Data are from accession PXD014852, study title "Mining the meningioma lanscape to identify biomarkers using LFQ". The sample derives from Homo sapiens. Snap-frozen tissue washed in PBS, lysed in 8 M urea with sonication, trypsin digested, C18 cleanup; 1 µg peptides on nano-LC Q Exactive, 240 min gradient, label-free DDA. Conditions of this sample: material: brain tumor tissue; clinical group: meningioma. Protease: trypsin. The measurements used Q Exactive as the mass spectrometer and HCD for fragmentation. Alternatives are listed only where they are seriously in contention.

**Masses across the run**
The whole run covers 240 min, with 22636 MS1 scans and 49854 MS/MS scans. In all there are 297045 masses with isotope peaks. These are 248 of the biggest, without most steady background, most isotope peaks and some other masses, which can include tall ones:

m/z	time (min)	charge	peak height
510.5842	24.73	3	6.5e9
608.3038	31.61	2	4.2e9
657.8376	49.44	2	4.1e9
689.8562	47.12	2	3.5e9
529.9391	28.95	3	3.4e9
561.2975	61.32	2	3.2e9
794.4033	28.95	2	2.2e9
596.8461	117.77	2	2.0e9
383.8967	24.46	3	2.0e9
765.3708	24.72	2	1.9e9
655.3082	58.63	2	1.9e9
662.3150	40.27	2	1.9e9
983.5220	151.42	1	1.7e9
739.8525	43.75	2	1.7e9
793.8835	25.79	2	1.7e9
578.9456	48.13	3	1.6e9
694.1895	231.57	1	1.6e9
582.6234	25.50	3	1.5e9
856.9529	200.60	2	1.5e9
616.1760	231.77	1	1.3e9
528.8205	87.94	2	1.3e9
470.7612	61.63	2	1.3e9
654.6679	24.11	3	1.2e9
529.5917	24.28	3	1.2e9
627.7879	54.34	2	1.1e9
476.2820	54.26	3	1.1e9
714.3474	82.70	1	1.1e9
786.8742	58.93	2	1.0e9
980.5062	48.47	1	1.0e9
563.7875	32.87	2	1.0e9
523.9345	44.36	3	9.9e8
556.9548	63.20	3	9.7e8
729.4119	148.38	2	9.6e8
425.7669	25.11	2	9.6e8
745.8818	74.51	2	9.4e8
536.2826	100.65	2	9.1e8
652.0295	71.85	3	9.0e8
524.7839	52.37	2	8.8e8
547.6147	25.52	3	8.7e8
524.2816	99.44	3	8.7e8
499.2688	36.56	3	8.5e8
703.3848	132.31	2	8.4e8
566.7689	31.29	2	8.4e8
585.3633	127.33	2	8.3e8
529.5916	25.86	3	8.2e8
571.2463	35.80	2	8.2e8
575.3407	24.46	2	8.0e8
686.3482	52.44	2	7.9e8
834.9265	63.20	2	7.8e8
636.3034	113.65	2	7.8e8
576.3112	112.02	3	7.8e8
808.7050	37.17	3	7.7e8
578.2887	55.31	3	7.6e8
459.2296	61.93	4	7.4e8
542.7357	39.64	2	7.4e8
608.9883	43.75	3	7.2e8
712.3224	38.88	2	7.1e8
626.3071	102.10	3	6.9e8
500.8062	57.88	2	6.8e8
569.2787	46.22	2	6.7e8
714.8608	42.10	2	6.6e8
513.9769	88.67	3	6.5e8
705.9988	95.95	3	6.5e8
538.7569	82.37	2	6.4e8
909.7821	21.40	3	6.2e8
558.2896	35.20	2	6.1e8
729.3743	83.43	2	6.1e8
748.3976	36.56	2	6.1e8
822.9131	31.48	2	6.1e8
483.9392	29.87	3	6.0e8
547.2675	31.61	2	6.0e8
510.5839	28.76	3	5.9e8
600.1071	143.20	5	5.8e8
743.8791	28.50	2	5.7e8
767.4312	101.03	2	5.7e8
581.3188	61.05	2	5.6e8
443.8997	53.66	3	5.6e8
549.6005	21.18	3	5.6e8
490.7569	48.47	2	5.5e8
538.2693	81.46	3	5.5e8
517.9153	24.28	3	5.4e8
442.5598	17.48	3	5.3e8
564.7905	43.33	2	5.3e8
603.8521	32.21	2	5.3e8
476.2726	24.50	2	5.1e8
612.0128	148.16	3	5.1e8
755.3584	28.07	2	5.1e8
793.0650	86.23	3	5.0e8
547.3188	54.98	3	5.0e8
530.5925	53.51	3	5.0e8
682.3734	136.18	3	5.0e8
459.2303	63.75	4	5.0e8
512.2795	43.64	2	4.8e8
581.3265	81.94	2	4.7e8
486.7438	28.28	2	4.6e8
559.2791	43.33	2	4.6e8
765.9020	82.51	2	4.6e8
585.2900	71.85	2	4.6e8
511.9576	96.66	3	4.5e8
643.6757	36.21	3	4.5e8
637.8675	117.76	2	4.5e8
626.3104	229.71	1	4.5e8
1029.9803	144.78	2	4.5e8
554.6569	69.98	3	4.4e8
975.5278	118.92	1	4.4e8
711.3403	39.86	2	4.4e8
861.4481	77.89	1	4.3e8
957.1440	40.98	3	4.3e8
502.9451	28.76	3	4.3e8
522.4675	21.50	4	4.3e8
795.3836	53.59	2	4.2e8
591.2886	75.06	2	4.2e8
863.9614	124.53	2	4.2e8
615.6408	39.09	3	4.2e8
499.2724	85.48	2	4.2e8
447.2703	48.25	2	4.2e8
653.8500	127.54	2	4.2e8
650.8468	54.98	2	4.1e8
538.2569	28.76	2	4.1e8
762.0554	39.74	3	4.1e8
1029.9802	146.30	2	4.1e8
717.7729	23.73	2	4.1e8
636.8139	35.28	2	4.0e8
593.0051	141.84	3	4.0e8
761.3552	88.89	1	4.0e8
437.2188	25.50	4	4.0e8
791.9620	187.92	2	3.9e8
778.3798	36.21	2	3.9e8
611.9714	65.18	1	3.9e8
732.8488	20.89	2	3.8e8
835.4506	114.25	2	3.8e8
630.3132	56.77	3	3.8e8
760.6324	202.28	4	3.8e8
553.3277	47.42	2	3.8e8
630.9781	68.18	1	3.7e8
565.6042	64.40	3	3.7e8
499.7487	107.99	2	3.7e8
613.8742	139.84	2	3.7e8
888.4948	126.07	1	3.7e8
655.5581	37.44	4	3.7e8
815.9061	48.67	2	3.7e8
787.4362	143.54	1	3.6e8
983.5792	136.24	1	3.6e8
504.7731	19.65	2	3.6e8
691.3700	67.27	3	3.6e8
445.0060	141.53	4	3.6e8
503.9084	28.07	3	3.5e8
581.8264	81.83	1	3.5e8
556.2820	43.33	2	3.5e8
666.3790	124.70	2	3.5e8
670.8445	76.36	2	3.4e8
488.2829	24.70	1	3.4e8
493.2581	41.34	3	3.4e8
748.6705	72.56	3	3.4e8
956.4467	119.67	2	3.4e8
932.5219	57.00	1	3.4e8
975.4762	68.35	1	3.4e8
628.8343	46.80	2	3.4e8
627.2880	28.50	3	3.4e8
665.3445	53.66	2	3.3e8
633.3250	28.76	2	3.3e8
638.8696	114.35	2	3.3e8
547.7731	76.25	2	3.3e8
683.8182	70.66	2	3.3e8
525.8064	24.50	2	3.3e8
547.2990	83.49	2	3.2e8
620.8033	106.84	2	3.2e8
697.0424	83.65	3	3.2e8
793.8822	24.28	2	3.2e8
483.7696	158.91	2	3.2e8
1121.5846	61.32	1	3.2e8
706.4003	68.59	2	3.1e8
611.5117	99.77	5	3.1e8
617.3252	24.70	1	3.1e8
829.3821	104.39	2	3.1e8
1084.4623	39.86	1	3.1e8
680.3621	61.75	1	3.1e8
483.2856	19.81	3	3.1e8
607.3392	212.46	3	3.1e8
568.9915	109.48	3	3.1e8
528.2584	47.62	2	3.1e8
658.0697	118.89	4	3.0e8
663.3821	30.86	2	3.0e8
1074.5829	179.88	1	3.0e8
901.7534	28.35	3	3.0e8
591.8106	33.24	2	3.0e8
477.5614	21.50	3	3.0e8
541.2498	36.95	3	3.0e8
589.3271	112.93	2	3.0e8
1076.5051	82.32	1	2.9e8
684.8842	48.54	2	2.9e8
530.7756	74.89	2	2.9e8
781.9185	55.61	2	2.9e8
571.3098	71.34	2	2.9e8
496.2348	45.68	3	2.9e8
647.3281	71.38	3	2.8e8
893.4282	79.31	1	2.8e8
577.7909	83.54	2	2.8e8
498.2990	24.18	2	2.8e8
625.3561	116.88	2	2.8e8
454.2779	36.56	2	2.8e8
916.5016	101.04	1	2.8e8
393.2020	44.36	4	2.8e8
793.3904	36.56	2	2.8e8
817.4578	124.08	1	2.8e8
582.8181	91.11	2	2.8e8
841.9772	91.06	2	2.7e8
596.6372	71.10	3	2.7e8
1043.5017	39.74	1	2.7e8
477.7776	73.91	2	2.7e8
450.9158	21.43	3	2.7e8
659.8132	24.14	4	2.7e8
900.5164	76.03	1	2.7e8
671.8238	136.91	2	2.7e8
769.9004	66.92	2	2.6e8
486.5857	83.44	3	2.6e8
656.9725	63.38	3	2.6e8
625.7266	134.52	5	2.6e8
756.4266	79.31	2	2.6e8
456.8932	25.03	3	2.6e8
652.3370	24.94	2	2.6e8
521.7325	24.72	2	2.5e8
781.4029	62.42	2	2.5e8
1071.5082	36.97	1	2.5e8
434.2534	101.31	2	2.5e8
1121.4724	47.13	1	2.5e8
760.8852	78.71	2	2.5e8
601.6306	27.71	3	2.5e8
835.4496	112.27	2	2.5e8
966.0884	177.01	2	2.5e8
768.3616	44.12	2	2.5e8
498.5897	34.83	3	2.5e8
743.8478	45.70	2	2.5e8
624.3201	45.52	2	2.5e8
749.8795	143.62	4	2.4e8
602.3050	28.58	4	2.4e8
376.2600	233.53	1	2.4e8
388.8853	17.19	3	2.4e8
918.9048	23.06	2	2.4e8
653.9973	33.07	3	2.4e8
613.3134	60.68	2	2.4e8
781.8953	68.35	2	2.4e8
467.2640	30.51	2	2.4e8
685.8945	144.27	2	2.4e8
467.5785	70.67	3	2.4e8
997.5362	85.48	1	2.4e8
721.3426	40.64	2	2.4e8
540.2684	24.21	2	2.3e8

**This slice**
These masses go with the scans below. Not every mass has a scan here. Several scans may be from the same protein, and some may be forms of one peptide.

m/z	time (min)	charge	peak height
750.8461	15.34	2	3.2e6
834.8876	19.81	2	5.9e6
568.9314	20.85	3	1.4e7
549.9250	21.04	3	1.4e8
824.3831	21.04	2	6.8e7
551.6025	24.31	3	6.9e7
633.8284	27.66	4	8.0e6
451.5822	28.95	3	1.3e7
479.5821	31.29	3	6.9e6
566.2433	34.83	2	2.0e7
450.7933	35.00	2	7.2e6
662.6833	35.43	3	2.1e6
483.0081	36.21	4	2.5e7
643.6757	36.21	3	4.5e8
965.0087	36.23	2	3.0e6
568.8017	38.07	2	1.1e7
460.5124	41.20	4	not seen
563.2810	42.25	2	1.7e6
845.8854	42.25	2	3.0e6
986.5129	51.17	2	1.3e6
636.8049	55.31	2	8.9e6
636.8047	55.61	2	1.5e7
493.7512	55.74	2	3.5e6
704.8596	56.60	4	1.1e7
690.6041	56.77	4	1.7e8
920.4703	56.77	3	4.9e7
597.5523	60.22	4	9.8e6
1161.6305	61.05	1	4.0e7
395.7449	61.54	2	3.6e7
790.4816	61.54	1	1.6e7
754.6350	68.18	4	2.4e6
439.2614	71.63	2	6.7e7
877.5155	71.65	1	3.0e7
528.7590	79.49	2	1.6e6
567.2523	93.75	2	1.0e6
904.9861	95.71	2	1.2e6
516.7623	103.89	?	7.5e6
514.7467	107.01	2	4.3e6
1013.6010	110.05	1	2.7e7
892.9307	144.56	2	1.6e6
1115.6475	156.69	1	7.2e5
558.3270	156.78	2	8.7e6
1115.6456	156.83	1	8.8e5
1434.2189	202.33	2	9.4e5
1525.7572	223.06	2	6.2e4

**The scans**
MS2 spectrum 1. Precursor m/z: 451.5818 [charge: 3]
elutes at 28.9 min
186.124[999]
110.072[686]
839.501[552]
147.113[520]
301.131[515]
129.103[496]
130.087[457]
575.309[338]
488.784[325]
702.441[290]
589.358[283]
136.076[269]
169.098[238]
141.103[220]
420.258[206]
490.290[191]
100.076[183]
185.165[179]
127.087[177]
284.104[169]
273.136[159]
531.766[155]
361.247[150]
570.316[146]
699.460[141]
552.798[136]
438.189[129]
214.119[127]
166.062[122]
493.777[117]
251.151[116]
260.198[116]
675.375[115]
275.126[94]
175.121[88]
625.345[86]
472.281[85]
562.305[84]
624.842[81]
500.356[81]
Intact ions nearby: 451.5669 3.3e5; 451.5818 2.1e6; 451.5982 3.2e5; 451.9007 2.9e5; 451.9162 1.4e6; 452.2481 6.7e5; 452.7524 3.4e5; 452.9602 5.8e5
Candidate: NVYHHLVETLK (confident, 99%)
Source protein: Glutathione hydrolase 5 proenzyme (GGT5, P36269)
Assigned peaks: 110.072 is Imm-H, 129.103 is y1-H2O, 130.087 is y1-NH3, 136.076 is Imm-Y, 147.113 is y1, 186.124 is a2, 214.119 is b2, 251.151 is int. HL, 260.198 is y2, 273.136 is int. YH-CO, 275.126 is int. HH, 301.131 is int. YH, 361.247 is y3, 420.258 is y7++, 438.189 is int. YHH, 472.281 is y4-H2O, 488.784 is y8++, 490.290 is y4, 570.316 is y9++, 589.358 is y5, 702.441 is y6, 839.501 is y7

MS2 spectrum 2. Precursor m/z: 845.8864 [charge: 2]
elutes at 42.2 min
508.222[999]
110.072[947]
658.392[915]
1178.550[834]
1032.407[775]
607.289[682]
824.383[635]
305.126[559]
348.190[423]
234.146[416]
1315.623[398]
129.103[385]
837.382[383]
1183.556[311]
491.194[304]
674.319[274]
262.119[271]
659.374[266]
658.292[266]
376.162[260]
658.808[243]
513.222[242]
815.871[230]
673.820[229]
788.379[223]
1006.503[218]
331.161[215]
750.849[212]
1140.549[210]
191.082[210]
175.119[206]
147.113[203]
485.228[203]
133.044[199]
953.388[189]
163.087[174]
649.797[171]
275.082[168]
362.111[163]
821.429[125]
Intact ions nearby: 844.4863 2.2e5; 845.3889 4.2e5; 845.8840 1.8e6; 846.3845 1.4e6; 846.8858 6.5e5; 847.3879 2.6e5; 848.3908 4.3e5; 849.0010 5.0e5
Candidate: (carb)-FNAHGDANTIVC(cam)NSK (probable, 90%)
Source protein: Galectin-1 (LGALS1, P09382)
Assigned peaks: 110.072 is Imm-H, 129.103 is y1-H2O, 133.044 is Imm-C(cam), 147.113 is y1, 163.087 is a1, 191.082 is b1, 234.146 is y2, 275.082 is int. C(cam)N, 305.126 is b2, 331.161 is y3-NH3, 348.190 is y3, 376.162 is b3, 485.228 is a4, 491.194 is y4-NH3, 508.222 is y4, 513.222 is b4, 607.289 is y5, 649.797 is y12-NH3++, 750.849 is y14++, 821.429 is y7, 837.382 is p-NH3++, 953.388 is b9-H2O, 1006.503 is y9, 1178.550 is y11, 1183.556 is b11, 1315.623 is y12

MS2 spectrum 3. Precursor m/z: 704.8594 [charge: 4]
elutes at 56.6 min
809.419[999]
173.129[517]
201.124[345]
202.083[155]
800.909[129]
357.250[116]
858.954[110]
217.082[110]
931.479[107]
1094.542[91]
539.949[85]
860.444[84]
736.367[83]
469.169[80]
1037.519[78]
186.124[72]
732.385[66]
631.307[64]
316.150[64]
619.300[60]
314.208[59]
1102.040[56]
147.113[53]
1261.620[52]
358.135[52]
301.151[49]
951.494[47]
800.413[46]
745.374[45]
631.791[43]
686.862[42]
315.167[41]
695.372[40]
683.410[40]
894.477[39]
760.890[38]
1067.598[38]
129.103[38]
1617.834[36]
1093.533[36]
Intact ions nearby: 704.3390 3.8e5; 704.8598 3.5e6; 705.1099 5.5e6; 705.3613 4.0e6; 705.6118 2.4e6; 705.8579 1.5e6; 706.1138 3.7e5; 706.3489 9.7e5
Candidate: SLLSNVEGDNAVPMQH(cam)NNRPTQPLK (likely, 70%)
Source protein: Carbonic anhydrase 1 (CA1, P00915), if the peptide is right
Assigned peaks: 129.103 is y1-H2O, 147.113 is y1, 173.129 is a2, 201.124 is b2, 202.083 is int. SN, 301.151 is int. SNV, 314.208 is b3, 315.167 is int. LSN, 357.250 is y3, 358.135 is int. GDNA, 539.949 is y13+++, 683.410 is y6, 686.862 is y11-NH3++, 695.372 is y11++, 760.890 is y12++, 800.413 is b8, 800.909 is y13-NH3++, 809.419 is y13++, 858.954 is y14++, 894.477 is y15++, 951.494 is y16++, 1037.519 is y18++, 1067.598 is y9, 1093.533 is y19-NH3++, 1102.040 is y19++, 1617.834 is y13

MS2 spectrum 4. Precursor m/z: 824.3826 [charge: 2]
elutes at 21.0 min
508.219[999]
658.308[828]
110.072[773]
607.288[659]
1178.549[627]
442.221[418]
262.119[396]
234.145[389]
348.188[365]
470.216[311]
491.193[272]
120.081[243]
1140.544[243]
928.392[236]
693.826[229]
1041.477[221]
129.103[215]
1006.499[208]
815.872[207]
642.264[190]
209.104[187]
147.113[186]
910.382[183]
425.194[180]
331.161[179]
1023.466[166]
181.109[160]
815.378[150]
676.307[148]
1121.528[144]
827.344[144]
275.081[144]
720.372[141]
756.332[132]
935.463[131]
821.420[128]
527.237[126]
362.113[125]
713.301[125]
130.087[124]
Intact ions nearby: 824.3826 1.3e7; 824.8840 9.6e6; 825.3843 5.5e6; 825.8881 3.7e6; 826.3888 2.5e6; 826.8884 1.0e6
Against scan 2, this peptide measures about 43.01 Da lighter. Shared peaks include scan 2's y1, y2, y3, y4, y5, y7, y9 and y11. Shifted by that mass: that scan's b2 to 262.119, b4 to 470.216, b11 to 1140.544.
Candidate: FNAHGDANTIVC(cam)NSK (confident, 99%)
Source protein: Galectin-1 (LGALS1, P09382)
Assigned peaks: 110.072 is Imm-H, 120.081 is Imm-F, 129.103 is y1-H2O, 130.087 is y1-NH3, 147.113 is y1, 181.109 is int. AH-CO, 209.104 is int. AH, 234.145 is y2, 262.119 is b2, 275.081 is int. C(cam)N, 331.161 is y3-NH3, 348.188 is y3, 362.113 is int. C(cam)NS, 442.221 is a4, 470.216 is b4, 491.193 is y4-NH3, 508.219 is y4, 527.237 is b5, 607.288 is y5, 642.264 is b6, 658.308 is y12++, 693.826 is y13++, 713.301 is b7, 720.372 is y6, 815.378 is p-H2O++, 815.872 is p-NH3++, 821.420 is y7, 827.344 is b8, 910.382 is b9-H2O, 928.392 is b9, 935.463 is y8, 1006.499 is y9, 1023.466 is b10-H2O, 1041.477 is b10, 1121.528 is y10, 1140.544 is b11, 1178.549 is y11

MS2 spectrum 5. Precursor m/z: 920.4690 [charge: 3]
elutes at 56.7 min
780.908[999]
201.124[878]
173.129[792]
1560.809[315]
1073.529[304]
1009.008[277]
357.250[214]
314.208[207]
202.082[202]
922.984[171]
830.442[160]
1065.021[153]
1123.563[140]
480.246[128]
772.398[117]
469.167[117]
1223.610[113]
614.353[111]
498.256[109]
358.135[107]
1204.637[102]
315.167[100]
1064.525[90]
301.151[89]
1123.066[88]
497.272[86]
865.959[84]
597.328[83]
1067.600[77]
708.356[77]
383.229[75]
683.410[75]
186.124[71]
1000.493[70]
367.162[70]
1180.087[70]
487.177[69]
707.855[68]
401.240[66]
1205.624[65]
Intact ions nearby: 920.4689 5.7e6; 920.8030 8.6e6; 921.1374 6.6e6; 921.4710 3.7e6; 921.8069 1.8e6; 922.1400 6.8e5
Candidate: SLLSNVEGDNAVPMQHNNRPTQPLK (confident, 99%)
Source protein: Carbonic anhydrase 1 (CA1, P00915)
Assigned peaks: 173.129 is a2, 201.124 is b2, 202.082 is int. SN, 301.151 is int. SNV, 314.208 is b3, 315.167 is int. LSN, 357.250 is y3, 358.135 is int. GDNA, 383.229 is b4-H2O, 401.240 is b4, 497.272 is b5-H2O, 498.256 is b5-NH3, 597.328 is b6-NH3, 614.353 is b6, 683.410 is y6, 772.398 is y13-NH3++, 780.908 is y13++, 830.442 is y14++, 865.959 is y15++, 922.984 is y16++, 1000.493 is y18-NH3++, 1009.008 is y18++, 1064.525 is y19-H2O++, 1065.021 is y19-NH3++, 1067.600 is y9, 1073.529 is y19++, 1123.066 is y20++, 1123.563 is y20++ isotope, 1180.087 is y21++, 1223.610 is y22++, 1560.809 is y13

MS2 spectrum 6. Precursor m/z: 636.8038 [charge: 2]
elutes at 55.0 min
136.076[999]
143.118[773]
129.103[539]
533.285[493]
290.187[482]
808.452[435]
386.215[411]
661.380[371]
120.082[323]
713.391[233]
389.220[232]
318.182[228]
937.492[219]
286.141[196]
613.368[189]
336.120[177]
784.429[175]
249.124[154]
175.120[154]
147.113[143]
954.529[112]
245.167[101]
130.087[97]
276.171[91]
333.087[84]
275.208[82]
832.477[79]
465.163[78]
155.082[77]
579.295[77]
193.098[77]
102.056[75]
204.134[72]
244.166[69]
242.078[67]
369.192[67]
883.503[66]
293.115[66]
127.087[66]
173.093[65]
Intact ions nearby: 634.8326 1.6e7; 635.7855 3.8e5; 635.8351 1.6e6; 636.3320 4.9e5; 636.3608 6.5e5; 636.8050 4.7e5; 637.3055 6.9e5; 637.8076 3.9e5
Candidate: DGYEFKFPNR (confident, 99%)
Source protein: Galectin-1 (LGALS1, P09382)
Assigned peaks: 102.056 is Imm-E, 120.082 is Imm-F, 136.076 is Imm-Y, 175.120 is y1, 276.171 is int. FK, 293.115 is int. YE, 336.120 is b3, 369.192 is y3-NH3, 386.215 is y3, 465.163 is b4, 533.285 is y4, 579.295 is y9++, 661.380 is y5, 808.452 is y6, 937.492 is y7

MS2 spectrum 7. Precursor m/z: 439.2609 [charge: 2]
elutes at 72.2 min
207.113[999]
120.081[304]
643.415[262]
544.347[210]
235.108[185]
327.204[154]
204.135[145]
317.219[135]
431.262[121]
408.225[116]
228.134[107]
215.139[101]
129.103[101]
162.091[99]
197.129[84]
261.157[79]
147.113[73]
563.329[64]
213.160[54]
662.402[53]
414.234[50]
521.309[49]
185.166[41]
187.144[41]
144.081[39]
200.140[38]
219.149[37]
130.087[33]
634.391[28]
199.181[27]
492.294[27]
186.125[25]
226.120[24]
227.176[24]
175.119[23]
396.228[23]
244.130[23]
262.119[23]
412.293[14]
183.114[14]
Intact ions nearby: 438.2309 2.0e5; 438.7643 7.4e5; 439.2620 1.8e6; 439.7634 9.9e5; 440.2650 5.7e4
Candidate: SFVLNLGK (confident, 99%)
Source protein: Galectin-1 (LGALS1, P09382)
Assigned peaks: 120.081 is Imm-F, 129.103 is y1-H2O, 130.087 is y1-NH3, 147.113 is y1, 185.166 is int. VL-CO, 186.125 is y2-H2O, 200.140 is int. LN-CO, 204.135 is y2, 207.113 is a2, 213.160 is int. VL, 228.134 is int. LN, 235.108 is b2, 317.219 is y3, 327.204 is int. VLN, 414.234 is y4-NH3, 431.262 is y4, 544.347 is y5, 643.415 is y6

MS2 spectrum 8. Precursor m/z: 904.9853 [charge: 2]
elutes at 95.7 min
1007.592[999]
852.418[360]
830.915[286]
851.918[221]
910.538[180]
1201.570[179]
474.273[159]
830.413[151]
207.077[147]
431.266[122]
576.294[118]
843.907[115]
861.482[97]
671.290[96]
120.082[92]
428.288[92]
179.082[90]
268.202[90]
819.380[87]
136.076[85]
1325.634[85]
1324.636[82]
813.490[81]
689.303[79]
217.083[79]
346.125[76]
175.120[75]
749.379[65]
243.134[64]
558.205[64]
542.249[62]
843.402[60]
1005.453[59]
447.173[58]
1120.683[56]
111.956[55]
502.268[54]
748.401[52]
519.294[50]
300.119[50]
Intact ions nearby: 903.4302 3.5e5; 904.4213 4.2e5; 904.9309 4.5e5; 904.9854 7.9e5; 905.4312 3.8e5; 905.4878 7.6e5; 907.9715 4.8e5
Candidate: ETSEELLPPPVQTQIK (probable, 90%)
Source protein: NADH dehydrogenase [ubiquinone] 1 alpha subcomplex assembly factor 2 (NDUFAF2, Q8N183)
Assigned peaks: 300.119 is b3-H2O, 346.125 is int. SEE, 447.173 is b4, 519.294 is int. PPPVQ, 558.205 is b5-H2O, 671.290 is b6-H2O, 689.303 is b6, 813.490 is y7, 910.538 is y8, 1007.592 is y9, 1120.683 is y10

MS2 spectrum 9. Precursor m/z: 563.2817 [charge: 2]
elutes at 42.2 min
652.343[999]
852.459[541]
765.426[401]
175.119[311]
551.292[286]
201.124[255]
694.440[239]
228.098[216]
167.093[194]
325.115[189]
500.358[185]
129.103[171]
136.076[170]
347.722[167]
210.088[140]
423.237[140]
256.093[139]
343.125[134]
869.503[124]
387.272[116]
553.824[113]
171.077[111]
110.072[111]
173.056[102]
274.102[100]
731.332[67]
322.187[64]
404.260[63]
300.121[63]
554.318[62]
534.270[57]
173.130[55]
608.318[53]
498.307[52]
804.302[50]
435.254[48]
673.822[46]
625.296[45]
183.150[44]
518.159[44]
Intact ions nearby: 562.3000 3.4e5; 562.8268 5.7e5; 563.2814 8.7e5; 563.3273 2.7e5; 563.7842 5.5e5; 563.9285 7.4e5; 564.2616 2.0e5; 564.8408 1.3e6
Candidate: DGTSLTQTFR (confident, 99%)
Source protein: UBX domain-containing protein 1 (UBXN1, Q04323)
Assigned peaks: 173.056 is b2, 173.130 is int. SL-CO, 175.119 is y1, 201.124 is int. SL, 256.093 is b3-H2O, 274.102 is b3, 322.187 is y2, 343.125 is b4-H2O, 423.237 is y3, 534.270 is y4-NH3, 551.292 is y4, 652.343 is y5, 765.426 is y6, 852.459 is y7

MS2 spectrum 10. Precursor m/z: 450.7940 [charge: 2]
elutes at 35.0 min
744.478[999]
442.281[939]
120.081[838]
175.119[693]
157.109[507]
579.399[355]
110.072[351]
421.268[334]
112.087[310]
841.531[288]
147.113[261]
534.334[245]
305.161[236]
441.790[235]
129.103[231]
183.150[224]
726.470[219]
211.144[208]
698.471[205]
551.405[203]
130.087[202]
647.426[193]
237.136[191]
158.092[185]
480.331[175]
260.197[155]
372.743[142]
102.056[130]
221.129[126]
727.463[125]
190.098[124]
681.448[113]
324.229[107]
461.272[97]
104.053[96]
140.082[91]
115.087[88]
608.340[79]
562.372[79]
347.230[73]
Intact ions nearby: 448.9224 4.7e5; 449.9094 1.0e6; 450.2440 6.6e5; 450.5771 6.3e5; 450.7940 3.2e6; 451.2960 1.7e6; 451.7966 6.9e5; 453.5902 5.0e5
Candidate: RPIIVFR (confident, 99%)
Source protein: Fascin (FSCN1, Q16658)
Assigned peaks: 112.087 is Imm-R-NH3, 120.081 is Imm-F, 157.109 is y1-H2O, 158.092 is y1-NH3, 175.119 is y1, 183.150 is int. PI-CO, 211.144 is int. PI, 237.136 is b2-NH3, 305.161 is y2-NH3, 324.229 is int. PII, 372.743 is y6++, 441.790 is p-H2O++, 442.281 is p-NH3++, 480.331 is b4, 551.405 is a5, 562.372 is b5-NH3, 579.399 is b5, 647.426 is y5, 698.471 is a6, 726.470 is b6, 744.478 is y6

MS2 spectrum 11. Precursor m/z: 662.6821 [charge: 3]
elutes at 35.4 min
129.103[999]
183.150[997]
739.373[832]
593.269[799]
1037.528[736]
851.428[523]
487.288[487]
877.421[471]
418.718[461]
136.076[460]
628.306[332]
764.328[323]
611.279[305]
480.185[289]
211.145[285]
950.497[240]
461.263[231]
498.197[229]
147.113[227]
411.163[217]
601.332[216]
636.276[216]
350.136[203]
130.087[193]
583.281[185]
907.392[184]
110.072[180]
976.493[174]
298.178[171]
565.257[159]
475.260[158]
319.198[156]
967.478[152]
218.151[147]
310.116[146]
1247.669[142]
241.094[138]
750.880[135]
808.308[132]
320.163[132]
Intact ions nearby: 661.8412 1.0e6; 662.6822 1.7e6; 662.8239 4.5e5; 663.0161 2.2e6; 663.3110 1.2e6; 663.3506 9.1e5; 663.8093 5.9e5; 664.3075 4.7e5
Candidate: (cam)-HDTSLKPISVSYNPATAK (likely, 65%) or H(cam)DTSLKPISVSYNPATAK (unlikely, 5%)
Too few site-determining ions to place the modification firmly.
Source protein: Carbonic anhydrase 1 (CA1, P00915), if the peptide is right
Assigned peaks (first sequence): 110.072 is Imm-H, 129.103 is y1-H2O, 130.087 is y1-NH3, 136.076 is Imm-Y, 147.113 is y1, 183.150 is int. PI-CO, 211.145 is int. PI, 218.151 is y2, 298.178 is int. PIS, 310.116 is b2, 319.198 is y3, 411.163 is b3, 418.718 is b7++, 475.260 is b8++, 480.185 is b4-H2O, 487.288 is y5, 498.197 is b4, 583.281 is a5, 593.269 is b5-H2O, 601.332 is y6, 611.279 is b5, 739.373 is b6, 851.428 is y8, 950.497 is y9, 1037.528 is y10, 1247.669 is y12

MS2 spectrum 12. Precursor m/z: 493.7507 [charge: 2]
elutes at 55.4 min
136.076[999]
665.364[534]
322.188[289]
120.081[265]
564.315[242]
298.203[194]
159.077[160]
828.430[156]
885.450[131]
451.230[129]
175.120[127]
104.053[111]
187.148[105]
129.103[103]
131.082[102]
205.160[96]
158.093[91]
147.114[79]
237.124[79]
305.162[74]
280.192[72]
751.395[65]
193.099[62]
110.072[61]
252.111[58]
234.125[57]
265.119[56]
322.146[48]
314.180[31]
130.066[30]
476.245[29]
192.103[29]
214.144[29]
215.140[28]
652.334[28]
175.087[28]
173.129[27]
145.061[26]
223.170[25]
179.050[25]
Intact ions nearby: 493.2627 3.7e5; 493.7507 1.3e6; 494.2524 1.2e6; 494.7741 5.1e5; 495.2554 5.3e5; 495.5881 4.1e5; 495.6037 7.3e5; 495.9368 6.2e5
Candidate: TGYTLEFR (confident, 99%)
Source protein: Fascin (FSCN1, Q16658)
Assigned peaks: 120.081 is Imm-F, 131.082 is a2, 136.076 is Imm-Y, 158.093 is y1-NH3, 159.077 is b2, 175.120 is y1, 215.140 is int. TL, 237.124 is int. YT-CO, 265.119 is int. YT, 305.162 is y2-NH3, 322.188 is y2, 451.230 is y3, 564.315 is y4, 665.364 is y5, 828.430 is y6, 885.450 is y7

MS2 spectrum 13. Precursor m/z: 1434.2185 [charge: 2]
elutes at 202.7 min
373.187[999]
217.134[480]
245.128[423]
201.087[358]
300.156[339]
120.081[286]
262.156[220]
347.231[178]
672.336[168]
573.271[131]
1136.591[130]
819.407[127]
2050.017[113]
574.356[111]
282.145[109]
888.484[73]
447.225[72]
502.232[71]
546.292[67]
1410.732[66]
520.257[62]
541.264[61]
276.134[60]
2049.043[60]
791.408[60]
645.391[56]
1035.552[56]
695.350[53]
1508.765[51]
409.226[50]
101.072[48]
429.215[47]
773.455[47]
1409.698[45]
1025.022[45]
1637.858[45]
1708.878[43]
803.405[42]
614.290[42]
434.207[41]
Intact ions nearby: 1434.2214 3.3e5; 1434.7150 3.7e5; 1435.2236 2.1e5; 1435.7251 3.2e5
Candidate: EAVFPFQPGSVAEVC(cam)ITFDQANLTVK (confident, 99%)
Source protein: Galectin-1 (LGALS1, P09382)
Assigned peaks: 101.072 is Imm-Q, 120.081 is Imm-F, 201.087 is b2, 217.134 is int. FP-CO, 245.128 is int. FP, 276.134 is int. FQ, 282.145 is b3-H2O, 300.156 is b3, 347.231 is y3, 373.187 is int. PFQ, 429.215 is b4-H2O, 447.225 is b4, 502.232 is int. EVC(cam)I, 520.257 is int. FPFQ, 541.264 is int. PGSVAE, 574.356 is y5, 614.290 is int. PFQPGS, 645.391 is y6, 773.455 is y7, 791.408 is a7, 819.407 is b7, 888.484 is y8, 1025.022 is y19++, 1035.552 is y9, 1136.591 is y10, 1409.698 is y12, 1508.765 is y13, 1708.878 is y15, 2049.043 is y19

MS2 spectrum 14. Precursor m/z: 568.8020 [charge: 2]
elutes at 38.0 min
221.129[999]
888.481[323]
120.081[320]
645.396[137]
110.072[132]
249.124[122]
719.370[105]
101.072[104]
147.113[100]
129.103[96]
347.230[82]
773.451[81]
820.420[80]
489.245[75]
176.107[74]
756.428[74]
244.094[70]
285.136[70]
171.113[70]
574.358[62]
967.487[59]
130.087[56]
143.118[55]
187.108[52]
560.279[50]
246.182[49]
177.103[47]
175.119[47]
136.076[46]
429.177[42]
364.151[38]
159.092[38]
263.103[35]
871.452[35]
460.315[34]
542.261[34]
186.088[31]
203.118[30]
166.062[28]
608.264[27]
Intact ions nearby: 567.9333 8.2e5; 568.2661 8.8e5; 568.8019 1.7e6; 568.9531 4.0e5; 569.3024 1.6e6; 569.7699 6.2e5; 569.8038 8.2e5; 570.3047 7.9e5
Relative to scan 13, the neutral mass is about 1730.83 Da lighter. The peaks in common include scan 13's y3, y5, y6, y7 and y8.
Candidate: TFDQANLTVK (confident, 99%)
Source protein: Galectin-1 (LGALS1, P09382)
Assigned peaks: 101.072 is Imm-Q, 120.081 is Imm-F, 129.103 is y1-H2O, 130.087 is y1-NH3, 147.113 is y1, 186.088 is int. AN, 221.129 is a2, 244.094 is int. DQ, 246.182 is y2, 249.124 is b2, 263.103 is int. FD, 347.230 is y3, 364.151 is b3, 429.177 is int. DQAN, 460.315 is y4, 574.358 is y5, 645.396 is y6, 756.428 is y7-NH3, 773.451 is y7, 871.452 is y8-NH3, 888.481 is y8

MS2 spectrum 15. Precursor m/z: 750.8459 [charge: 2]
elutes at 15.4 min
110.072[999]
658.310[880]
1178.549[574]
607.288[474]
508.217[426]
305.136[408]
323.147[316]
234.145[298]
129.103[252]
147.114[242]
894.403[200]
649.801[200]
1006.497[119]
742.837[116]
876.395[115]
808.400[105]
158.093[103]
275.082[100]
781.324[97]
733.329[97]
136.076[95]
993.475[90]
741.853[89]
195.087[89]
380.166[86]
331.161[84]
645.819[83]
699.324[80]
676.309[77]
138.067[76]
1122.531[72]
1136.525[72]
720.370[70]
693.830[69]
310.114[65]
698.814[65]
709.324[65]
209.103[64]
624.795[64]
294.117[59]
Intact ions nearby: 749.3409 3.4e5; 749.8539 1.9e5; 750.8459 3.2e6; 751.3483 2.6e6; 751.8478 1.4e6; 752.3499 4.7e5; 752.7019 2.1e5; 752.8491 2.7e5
Relative to scan 4, the neutral mass is about 147.07 Da lighter. The peaks in common include scan 4's y2, y4, y5, y6, y9, y11, y12++ and y13++. Shifted by that mass: that scan's b4 to 323.147 (b3 here), b5 to 380.166 (b4 here), b9 to 781.324 (b8 here), b10 to 894.403 (b9 here), b11 to 993.475 (b10 here).
Candidate: NAHGDANTIVC(cam)NSK (confident, 99%)
Source protein: Galectin-1 (LGALS1, P09382)
Assigned peaks: 110.072 is Imm-H, 129.103 is y1-H2O, 147.114 is y1, 158.093 is a2, 195.087 is int. HG, 209.103 is int. AH, 234.145 is y2, 275.082 is int. C(cam)N, 305.136 is b3-H2O, 310.114 is int. HGD, 323.147 is b3, 331.161 is y3-NH3, 380.166 is b4, 508.217 is y4, 607.288 is y5, 649.801 is y12-NH3++, 658.310 is y12++, 693.830 is y13++, 720.370 is y6, 741.853 is p-H2O++, 781.324 is b8, 876.395 is b9-H2O, 894.403 is b9, 993.475 is b10, 1006.497 is y9, 1178.549 is y11

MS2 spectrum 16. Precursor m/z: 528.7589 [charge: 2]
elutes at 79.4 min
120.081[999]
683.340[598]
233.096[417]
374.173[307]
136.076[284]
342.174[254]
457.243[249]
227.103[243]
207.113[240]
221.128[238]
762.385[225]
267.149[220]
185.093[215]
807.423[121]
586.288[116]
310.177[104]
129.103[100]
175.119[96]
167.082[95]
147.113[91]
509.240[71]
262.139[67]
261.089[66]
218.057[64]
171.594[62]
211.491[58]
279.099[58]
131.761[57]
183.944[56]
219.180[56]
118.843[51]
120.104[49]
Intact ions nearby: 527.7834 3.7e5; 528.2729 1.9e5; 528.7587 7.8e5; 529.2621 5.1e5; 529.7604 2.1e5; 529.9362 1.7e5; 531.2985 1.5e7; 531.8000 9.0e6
Candidate: EMLPEFYK (confident, 99%)
Source protein: Cullin-associated NEDD8-dissociated protein 1 (CAND1, Q86VP6)
Assigned peaks: 120.081 is Imm-F, 129.103 is y1-H2O, 136.076 is Imm-Y, 147.113 is y1, 227.103 is int. PE, 233.096 is a2, 261.089 is b2, 310.177 is y2, 342.174 is y5++, 374.173 is b3, 457.243 is y3, 586.288 is y4, 683.340 is y5

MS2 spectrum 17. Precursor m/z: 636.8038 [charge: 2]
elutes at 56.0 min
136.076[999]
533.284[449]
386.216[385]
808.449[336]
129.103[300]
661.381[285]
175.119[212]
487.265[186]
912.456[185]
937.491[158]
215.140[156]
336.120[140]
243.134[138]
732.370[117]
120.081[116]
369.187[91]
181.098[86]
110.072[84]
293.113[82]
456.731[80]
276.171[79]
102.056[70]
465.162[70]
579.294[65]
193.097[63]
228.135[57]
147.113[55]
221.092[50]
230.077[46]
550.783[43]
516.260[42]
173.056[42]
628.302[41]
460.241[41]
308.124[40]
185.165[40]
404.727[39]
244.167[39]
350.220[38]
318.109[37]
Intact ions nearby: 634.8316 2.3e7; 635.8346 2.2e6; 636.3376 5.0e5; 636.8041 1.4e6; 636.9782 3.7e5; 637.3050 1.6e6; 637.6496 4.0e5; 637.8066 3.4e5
The same precursor as scan 6. Shared peaks include that scan's b4, y1, y3, y4, y5, y6, y7 and y9++.
Candidate: DGYEFKFPNR (confident, 99%)
Source protein: Galectin-1 (LGALS1, P09382)
Assigned peaks: 102.056 is Imm-E, 120.081 is Imm-F, 136.076 is Imm-Y, 173.056 is b2, 175.119 is y1, 193.097 is int. GY-CO, 221.092 is int. GY, 276.171 is int. FK, 293.113 is int. YE, 308.124 is a3, 318.109 is b3-H2O, 336.120 is b3, 369.187 is y3-NH3, 386.216 is y3, 404.727 is y6++, 460.241 is y7-H2O++, 465.162 is b4, 487.265 is int. KFPN, 516.260 is y4-NH3, 533.284 is y4, 550.783 is y8++, 579.294 is y9++, 661.381 is y5, 808.449 is y6, 937.491 is y7

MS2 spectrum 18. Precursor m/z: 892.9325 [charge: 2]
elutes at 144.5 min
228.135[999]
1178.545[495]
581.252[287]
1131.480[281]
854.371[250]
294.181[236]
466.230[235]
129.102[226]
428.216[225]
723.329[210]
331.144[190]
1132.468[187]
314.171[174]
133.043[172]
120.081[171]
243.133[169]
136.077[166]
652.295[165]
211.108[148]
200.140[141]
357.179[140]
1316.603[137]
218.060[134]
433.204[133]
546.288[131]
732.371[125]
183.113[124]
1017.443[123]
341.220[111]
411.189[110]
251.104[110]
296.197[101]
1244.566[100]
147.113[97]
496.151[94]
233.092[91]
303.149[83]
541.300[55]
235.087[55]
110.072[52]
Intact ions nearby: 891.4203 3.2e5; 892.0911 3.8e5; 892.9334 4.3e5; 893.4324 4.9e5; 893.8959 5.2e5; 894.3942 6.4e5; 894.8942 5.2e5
Candidate: LNLEAINYMAADGDFK (confident, 99%)
Source protein: Galectin-1 (LGALS1, P09382)
Assigned peaks: 120.081 is Imm-F, 129.102 is y1-H2O, 136.077 is Imm-Y, 147.113 is y1, 200.140 is a2, 211.108 is b2-NH3, 228.135 is b2, 243.133 is int. LE, 294.181 is y2, 314.171 is int. LEA, 341.220 is b3, 357.179 is int. NLE, 428.216 is int. NLEA, 466.230 is y4, 541.300 is b5, 581.252 is y5, 652.295 is y6, 723.329 is y7, 854.371 is y8, 1017.443 is y9, 1131.480 is y10, 1244.566 is y11

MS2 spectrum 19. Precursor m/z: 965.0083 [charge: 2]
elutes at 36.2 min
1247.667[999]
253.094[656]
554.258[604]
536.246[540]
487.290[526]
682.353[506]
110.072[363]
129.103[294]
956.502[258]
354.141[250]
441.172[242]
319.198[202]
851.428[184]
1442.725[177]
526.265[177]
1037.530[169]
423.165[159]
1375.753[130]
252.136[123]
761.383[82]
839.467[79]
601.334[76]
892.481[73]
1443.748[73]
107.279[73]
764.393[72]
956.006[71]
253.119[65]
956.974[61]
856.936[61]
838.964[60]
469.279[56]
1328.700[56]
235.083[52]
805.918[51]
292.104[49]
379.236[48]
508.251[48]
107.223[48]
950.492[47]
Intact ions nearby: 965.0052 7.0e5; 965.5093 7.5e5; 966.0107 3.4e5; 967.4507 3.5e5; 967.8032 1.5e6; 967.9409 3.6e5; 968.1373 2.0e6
Candidate: HDTSLKPISVSYNPATAK (confident, 99%)
Source protein: Carbonic anhydrase 1 (CA1, P00915)
Assigned peaks: 110.072 is Imm-H, 129.103 is y1-H2O, 235.083 is b2-H2O, 253.094 is b2, 319.198 is y3, 354.141 is b3, 423.165 is b4-H2O, 441.172 is b4, 469.279 is y5-H2O, 487.290 is y5, 526.265 is a5, 536.246 is b5-H2O, 554.258 is b5, 601.334 is y6, 682.353 is b6, 761.383 is b7-H2O, 764.393 is y7, 805.918 is b15++, 838.964 is y16++, 839.467 is y16++ isotope, 851.428 is y8, 892.481 is b8, 950.492 is y9, 956.006 is p-H2O++, 956.502 is p-NH3++, 1037.530 is y10, 1247.667 is y12, 1328.700 is b12, 1375.753 is y13, 1442.725 is b13

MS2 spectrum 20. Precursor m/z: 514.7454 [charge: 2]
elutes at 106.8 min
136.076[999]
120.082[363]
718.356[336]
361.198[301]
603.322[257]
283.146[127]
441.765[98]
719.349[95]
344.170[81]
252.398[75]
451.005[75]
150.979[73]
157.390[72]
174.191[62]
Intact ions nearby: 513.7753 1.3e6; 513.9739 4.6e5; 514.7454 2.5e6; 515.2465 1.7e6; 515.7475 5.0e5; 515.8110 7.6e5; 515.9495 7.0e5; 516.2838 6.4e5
Candidate: YFDIEWR (probable, 95%)
Source protein: Fascin (FSCN1, Q16658)
Assigned peaks: 120.082 is Imm-F, 136.076 is Imm-Y, 283.146 is a2, 344.170 is y2-NH3, 361.198 is y2, 603.322 is y4, 718.356 is y5

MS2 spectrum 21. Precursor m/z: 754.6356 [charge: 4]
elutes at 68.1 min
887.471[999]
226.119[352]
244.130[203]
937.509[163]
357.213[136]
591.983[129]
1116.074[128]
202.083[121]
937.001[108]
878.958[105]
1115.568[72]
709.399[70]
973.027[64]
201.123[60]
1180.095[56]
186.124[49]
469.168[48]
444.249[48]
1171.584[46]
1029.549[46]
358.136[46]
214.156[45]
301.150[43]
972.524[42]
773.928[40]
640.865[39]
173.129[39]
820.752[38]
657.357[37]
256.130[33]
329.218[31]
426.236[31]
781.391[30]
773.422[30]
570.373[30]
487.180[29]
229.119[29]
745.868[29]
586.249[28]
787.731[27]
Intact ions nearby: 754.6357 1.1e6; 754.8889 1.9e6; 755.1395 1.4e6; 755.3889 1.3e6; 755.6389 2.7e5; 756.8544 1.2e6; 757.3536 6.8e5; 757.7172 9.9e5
Candidate: (carb)-SLLSNVEGDNAVPMQHNNRPTQPLKGR (probable, 90%)
Source protein: Carbonic anhydrase 1 (CA1, P00915)
Assigned peaks: 173.129 is int. LS-CO, 186.124 is int. KG, 201.123 is int. LS, 202.083 is int. SN, 226.119 is b2-H2O, 229.119 is int. VE, 244.130 is b2, 301.150 is int. SNV, 329.218 is a3, 357.213 is b3, 358.136 is int. GDNA, 426.236 is b4-H2O, 444.249 is b4, 570.373 is y5, 591.983 is y15+++, 640.865 is y11++, 657.357 is b6, 709.399 is y12++, 773.422 is y13++, 773.928 is y13++ isotope, 878.958 is y15-NH3++, 887.471 is y15++, 937.001 is y16++, 937.509 is y16++ isotope, 972.524 is y17++, 973.027 is y17++ isotope, 1029.549 is y18++, 1115.568 is y20++, 1116.074 is y20++ isotope, 1171.584 is y21-NH3++, 1180.095 is y21++

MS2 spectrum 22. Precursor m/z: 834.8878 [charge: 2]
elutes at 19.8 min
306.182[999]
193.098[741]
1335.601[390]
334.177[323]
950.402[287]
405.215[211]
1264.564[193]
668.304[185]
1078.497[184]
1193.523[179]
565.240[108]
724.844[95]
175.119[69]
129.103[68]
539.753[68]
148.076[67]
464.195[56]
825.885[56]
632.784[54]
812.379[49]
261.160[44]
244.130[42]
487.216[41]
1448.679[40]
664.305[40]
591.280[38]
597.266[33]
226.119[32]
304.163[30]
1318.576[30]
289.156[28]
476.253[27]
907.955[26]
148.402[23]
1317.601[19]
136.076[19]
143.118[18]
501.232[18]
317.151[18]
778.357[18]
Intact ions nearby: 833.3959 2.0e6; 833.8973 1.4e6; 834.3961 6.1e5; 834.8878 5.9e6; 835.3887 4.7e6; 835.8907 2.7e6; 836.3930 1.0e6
Candidate: (cam)-YLAADKDGNVTC(cam)ER (possible, 60%)
Source protein: Fascin (FSCN1, Q16658), if the peptide is right
Assigned peaks: 136.076 is Imm-Y, 175.119 is y1, 193.098 is a1, 244.130 is int. DK, 304.163 is y2, 306.182 is a2, 334.177 is b2, 405.215 is b3, 464.195 is y3, 476.253 is b4, 539.753 is y9++, 565.240 is y4, 591.280 is b5, 597.266 is y10++, 632.784 is y11++, 664.305 is y5, 668.304 is y12++, 724.844 is y13++, 778.357 is y6, 825.885 is p-H2O++, 950.402 is y8, 1078.497 is y9, 1193.523 is y10, 1264.564 is y11, 1317.601 is y12-H2O, 1318.576 is y12-NH3, 1335.601 is y12, 1448.679 is y13

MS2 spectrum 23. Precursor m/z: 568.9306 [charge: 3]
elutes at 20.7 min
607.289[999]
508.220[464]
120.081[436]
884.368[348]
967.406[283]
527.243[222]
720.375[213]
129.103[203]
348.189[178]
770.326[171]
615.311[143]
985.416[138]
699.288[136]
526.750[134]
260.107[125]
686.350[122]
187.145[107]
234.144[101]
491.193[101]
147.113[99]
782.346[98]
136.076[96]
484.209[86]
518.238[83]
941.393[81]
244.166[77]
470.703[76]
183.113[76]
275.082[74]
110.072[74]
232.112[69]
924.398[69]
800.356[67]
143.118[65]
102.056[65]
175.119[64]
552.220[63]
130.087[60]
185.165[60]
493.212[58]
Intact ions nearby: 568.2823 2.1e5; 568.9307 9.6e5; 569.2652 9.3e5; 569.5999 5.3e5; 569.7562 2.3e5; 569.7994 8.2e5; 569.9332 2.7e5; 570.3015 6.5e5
Candidate: (cam)-FNAHGDANTIVC(cam)NSK (possible, 50%) or FNAH(cam)GDANTIVC(cam)NSK (unlikely, 25%)
Too few site-determining ions to place the modification firmly.
Source protein: Galectin-1 (LGALS1, P09382), if the peptide is right
Assigned peaks (first sequence): 110.072 is Imm-H, 120.081 is Imm-F, 129.103 is y1-H2O, 130.087 is y1-NH3, 147.113 is y1, 232.112 is int. VC(cam)-CO, 234.144 is y2, 260.107 is int. VC(cam), 275.082 is int. C(cam)N, 348.189 is y3, 484.209 is b9-H2O++, 491.193 is y4-NH3, 493.212 is b9++, 508.220 is y4, 527.243 is b4, 607.289 is y5, 699.288 is b6, 720.375 is y6, 770.326 is b7, 884.368 is b8, 967.406 is b9-H2O, 985.416 is b9

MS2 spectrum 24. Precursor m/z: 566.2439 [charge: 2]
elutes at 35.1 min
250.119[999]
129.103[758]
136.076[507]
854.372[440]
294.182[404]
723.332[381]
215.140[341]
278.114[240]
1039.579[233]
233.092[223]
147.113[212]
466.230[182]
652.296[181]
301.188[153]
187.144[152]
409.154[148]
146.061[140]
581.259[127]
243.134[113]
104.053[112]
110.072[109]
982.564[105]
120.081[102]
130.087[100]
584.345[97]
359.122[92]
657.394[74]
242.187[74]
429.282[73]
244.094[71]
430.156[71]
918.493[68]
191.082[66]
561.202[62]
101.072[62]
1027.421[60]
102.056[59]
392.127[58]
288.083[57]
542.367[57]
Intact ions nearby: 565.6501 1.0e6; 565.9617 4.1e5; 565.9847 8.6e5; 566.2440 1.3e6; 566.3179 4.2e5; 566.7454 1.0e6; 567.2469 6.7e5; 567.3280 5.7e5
Relative to scan 18, this peptide measures about 653.38 Da lighter. Recurring here: that scan's y1, y2, y4, y5, y6, y7 and y8.
Candidate: NYMAADGDFK (confident, 99%)
Source protein: Galectin-1 (LGALS1, P09382)
Assigned peaks: 104.053 is Imm-M, 120.081 is Imm-F, 129.103 is y1-H2O, 130.087 is y1-NH3, 136.076 is Imm-Y, 147.113 is y1, 244.094 is int. ADG, 250.119 is a2, 278.114 is b2, 288.083 is int. DGD, 294.182 is y2, 359.122 is int. ADGD, 392.127 is b3-NH3, 409.154 is b3, 466.230 is y4, 581.259 is y5, 652.296 is y6, 723.332 is y7, 854.372 is y8

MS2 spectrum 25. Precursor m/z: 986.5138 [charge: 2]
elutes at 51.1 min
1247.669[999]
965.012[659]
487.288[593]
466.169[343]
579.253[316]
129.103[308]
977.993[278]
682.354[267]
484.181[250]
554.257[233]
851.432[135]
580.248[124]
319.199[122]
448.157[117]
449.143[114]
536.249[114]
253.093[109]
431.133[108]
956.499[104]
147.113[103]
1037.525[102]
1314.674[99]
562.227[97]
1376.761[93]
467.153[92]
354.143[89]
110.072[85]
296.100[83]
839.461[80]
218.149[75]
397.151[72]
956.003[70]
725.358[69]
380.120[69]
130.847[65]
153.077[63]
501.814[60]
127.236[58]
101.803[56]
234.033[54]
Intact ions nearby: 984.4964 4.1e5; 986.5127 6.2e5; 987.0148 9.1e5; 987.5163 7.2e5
Against scan 19, the neutral mass is about 43.01 Da heavier. Recurring here: that scan's y3, y5, y8, y10 and y12. Moved by the same mass: that scan's b2 to 296.100, b3 to 397.151, b4 to 484.181, b6 to 725.358.
Candidate: (carb)-HDTSLKPISVSYNPATAK (probable, 85%)
Source protein: Carbonic anhydrase 1 (CA1, P00915)
Assigned peaks: 110.072 is Imm-H, 129.103 is y1-H2O, 147.113 is y1, 153.077 is a1, 218.149 is y2, 296.100 is b2, 319.199 is y3, 397.151 is b3, 466.169 is b4-H2O, 484.181 is b4, 487.288 is y5, 579.253 is b5-H2O, 725.358 is b6, 851.432 is y8, 977.993 is p-NH3++, 1037.525 is y10, 1247.669 is y12

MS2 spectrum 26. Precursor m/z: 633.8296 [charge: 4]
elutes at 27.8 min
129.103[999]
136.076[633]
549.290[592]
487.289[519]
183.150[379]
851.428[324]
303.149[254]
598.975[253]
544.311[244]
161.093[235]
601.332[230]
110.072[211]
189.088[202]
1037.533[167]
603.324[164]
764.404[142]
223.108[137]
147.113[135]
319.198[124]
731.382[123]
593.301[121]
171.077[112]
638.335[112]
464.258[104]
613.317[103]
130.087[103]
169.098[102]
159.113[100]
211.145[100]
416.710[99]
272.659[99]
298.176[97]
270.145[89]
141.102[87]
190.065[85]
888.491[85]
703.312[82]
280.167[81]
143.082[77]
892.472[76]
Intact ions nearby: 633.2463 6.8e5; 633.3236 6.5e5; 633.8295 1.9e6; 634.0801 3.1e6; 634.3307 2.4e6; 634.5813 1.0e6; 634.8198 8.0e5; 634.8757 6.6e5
Candidate: TSETKH(cam)DTSLKPISVSYNPATAK (unlikely, 25%)
Source protein: Carbonic anhydrase 1 (CA1, P00915), if the peptide is right
Assigned peaks: 110.072 is Imm-H, 129.103 is y1-H2O, 130.087 is y1-NH3, 136.076 is Imm-Y, 147.113 is y1, 161.093 is a2, 171.077 is b2-H2O, 189.088 is b2, 270.145 is int. PAT, 280.167 is int. PIS-H2O, 298.176 is int. PIS, 319.198 is y3, 487.289 is y5, 601.332 is y6, 764.404 is y7, 851.428 is y8, 1037.533 is y10

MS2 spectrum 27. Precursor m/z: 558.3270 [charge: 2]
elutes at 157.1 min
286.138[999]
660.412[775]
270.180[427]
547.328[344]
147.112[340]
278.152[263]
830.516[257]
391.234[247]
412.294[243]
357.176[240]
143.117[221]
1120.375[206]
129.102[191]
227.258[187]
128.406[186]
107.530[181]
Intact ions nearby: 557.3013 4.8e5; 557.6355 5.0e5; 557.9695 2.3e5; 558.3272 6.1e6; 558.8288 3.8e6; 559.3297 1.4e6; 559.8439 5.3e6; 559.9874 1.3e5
Candidate: DGLAVIGVLMK (confident, 99%)
Source protein: Carbonic anhydrase 1 (CA1, P00915)
Assigned peaks: 129.102 is y1-H2O, 147.112 is y1, 270.180 is int. VIG, 278.152 is y2, 286.138 is b3, 357.176 is b4, 391.234 is y3, 547.328 is y5, 660.412 is y6, 830.516 is y8

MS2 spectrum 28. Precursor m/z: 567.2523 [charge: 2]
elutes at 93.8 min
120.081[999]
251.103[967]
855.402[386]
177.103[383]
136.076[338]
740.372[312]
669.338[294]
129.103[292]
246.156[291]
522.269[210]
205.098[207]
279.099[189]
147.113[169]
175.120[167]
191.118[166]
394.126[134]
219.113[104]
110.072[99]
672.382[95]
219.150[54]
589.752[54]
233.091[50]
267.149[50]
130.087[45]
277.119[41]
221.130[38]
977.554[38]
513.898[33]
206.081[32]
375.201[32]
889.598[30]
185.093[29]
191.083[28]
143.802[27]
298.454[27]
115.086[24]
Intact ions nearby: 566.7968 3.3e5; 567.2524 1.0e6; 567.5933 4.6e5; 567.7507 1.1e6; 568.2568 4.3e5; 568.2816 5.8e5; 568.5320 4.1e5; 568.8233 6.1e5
Candidate: DYDAFFEAR (confident, 99%)
Source protein: Adapter SH3BGRL (SH3BGRL, O75368)
Assigned peaks: 120.081 is Imm-F, 136.076 is Imm-Y, 175.120 is y1, 191.118 is int. AF-CO, 219.113 is int. AF, 246.156 is y2, 251.103 is a2, 277.119 is int. FE, 279.099 is b2, 375.201 is y3, 394.126 is b3, 522.269 is y4, 669.338 is y5, 740.372 is y6, 855.402 is y7

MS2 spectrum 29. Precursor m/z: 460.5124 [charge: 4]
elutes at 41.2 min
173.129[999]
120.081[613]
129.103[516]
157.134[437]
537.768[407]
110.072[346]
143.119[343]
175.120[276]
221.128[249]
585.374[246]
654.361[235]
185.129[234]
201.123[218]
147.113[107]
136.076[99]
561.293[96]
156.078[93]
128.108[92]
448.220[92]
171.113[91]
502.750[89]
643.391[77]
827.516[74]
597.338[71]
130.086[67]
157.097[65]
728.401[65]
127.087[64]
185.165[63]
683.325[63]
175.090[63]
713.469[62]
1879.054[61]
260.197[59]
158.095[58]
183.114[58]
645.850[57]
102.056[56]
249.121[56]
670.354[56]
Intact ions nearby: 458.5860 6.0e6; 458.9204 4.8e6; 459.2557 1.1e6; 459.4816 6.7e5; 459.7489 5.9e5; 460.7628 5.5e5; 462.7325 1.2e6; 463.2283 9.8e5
Candidate: ALVTFNSAAHNKPSLIR (probable, 90%)
Source protein: Cullin-associated NEDD8-dissociated protein 1 (CAND1, Q86VP6)
Assigned peaks: 110.072 is Imm-H, 120.081 is Imm-F, 157.134 is a2, 158.095 is y1-NH3, 175.120 is y1, 185.129 is b2, 585.374 is y5, 597.338 is y11++, 645.850 is y12-NH3++, 654.361 is y12++, 713.469 is y6, 827.516 is y7

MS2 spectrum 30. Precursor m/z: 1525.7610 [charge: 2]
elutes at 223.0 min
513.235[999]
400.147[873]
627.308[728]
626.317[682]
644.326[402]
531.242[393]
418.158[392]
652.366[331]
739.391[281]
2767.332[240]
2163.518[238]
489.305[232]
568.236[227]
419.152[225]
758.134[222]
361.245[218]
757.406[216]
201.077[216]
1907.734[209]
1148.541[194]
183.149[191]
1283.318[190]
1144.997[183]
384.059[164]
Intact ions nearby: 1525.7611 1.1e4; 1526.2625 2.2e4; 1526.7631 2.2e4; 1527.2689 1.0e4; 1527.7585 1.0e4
Candidate: DSNTILLPSNPGDVTSMVAQAMGVYGALTK (possible, 60%)
Source protein: Stomatin-like protein 2, mitochondrial (STOML2, Q9UJZ1), if the peptide is right
Assigned peaks: 361.245 is y3, 400.147 is b4-H2O, 418.158 is b4, 489.305 is y5, 513.235 is b5-H2O, 531.242 is b5, 568.236 is int. PSNPGD, 626.317 is b6-H2O, 644.326 is b6, 652.366 is y6, 757.406 is b7

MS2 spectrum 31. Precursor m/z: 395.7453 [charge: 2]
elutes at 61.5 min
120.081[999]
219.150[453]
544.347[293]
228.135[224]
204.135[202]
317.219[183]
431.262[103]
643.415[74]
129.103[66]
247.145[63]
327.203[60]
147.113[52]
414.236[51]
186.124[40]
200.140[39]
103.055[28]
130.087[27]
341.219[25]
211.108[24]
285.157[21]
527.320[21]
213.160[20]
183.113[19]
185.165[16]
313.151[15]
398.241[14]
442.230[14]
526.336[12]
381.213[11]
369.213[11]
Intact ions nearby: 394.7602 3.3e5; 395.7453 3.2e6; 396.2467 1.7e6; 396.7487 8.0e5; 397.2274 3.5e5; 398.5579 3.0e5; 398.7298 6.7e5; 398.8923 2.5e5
Compared with scan 7, the neutral mass is about 87.03 Da lighter. Shared peaks include that scan's y1, y2, y3, y4, y5 and y6.
Candidate: FVLNLGK (confident, 99%)
Source protein: Galectin-1 (LGALS1, P09382)
Assigned peaks: 120.081 is Imm-F, 129.103 is y1-H2O, 130.087 is y1-NH3, 147.113 is y1, 185.165 is int. VL-CO, 186.124 is y2-H2O, 200.140 is int. LN-CO, 204.135 is y2, 213.160 is int. VL, 219.150 is a2, 228.135 is int. LN, 247.145 is b2, 285.157 is int. NLG, 317.219 is y3, 327.203 is int. VLN, 341.219 is int. LNL, 398.241 is int. LNLG, 414.236 is y4-NH3, 431.262 is y4, 527.320 is y5-NH3, 544.347 is y5, 643.415 is y6

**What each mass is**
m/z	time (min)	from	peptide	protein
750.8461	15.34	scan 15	NAHGDANTIVC(cam)NSK	LGALS1
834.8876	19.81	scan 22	(cam)-YLAADKDGNVTC(cam)ER (uncertain)	FSCN1, if the peptide is right
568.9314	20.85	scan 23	(cam)-FNAHGDANTIVC(cam)NSK (only a guess)	LGALS1, if the peptide is right
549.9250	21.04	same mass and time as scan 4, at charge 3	FNAHGDANTIVC(cam)NSK	LGALS1
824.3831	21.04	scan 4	FNAHGDANTIVC(cam)NSK	LGALS1
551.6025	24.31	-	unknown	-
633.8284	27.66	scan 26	TSETKH(cam)DTSLKPISVSYNPATAK (only a guess)	CA1, if the peptide is right
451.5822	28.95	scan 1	NVYHHLVETLK	GGT5
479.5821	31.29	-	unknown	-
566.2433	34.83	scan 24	NYMAADGDFK	LGALS1
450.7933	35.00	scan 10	RPIIVFR	FSCN1
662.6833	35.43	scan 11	(cam)-HDTSLKPISVSYNPATAK (uncertain)	CA1, if the peptide is right
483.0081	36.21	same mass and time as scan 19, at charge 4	HDTSLKPISVSYNPATAK	CA1
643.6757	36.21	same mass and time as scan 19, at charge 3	HDTSLKPISVSYNPATAK	CA1
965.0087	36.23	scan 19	HDTSLKPISVSYNPATAK	CA1
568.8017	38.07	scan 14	TFDQANLTVK	LGALS1
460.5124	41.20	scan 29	ALVTFNSAAHNKPSLIR	CAND1
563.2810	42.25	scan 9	DGTSLTQTFR	UBXN1
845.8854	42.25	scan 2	(carb)-FNAHGDANTIVC(cam)NSK	LGALS1
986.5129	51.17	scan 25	(carb)-HDTSLKPISVSYNPATAK	CA1
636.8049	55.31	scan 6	DGYEFKFPNR	LGALS1
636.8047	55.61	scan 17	DGYEFKFPNR	LGALS1
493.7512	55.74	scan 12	TGYTLEFR	FSCN1
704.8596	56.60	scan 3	SLLSNVEGDNAVPMQH(cam)NNRPTQPLK (uncertain)	CA1, if the peptide is right
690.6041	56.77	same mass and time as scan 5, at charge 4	SLLSNVEGDNAVPMQHNNRPTQPLK	CA1
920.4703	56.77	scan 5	SLLSNVEGDNAVPMQHNNRPTQPLK	CA1
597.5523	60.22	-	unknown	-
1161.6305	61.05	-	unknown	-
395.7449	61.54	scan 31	FVLNLGK	LGALS1
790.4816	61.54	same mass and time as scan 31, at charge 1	FVLNLGK	LGALS1
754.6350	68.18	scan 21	(carb)-SLLSNVEGDNAVPMQHNNRPTQPLKGR	CA1
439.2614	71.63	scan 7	SFVLNLGK	LGALS1
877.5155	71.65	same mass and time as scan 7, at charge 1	SFVLNLGK	LGALS1
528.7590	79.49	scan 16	EMLPEFYK	CAND1
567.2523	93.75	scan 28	DYDAFFEAR	SH3BGRL
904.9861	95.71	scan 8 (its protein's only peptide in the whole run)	ETSEELLPPPVQTQIK	NDUFAF2 (rests on one peptide)
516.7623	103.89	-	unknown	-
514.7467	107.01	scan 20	YFDIEWR	FSCN1
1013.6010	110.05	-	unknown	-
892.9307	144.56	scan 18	LNLEAINYMAADGDFK	LGALS1
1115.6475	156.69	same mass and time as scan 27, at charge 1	DGLAVIGVLMK	CA1
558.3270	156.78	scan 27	DGLAVIGVLMK	CA1
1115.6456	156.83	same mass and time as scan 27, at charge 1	DGLAVIGVLMK	CA1
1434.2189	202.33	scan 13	EAVFPFQPGSVAEVC(cam)ITFDQANLTVK	LGALS1
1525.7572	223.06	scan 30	DSNTILLPSNPGDVTSMVAQAMGVYGALTK (uncertain)	STOML2, if the peptide is right

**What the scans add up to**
- Scans 2, 4, 6, 7, 13, 14, 15, 17, 18, 24 and 31: 9 peptides of Galectin-1 (LGALS1, P09382). These scans cover residues 30-37, 50-64, 75-100 and 103-128 of its 135 residues. Scan 23 may belong here too.
- Scans 5, 19, 21, 25 and 27: 4 peptides of Carbonic anhydrase 1 (CA1, P00915). These scans cover residues 41-58, 140-150 and 229-255 of its 261 residues. Scans 3, 11 and 26 may belong here too.
- Scans 10, 12 and 20: 3 peptides of Fascin (FSCN1, Q16658). These scans cover residues 210-217, 335-341 and 383-389 of its 493 residues. Scan 22 may belong here too.
- Scans 16 and 29: 2 peptides of Cullin-associated NEDD8-dissociated protein 1 (CAND1, Q86VP6). These scans cover residues 366-373 and 1026-1042 of its 1230 residues.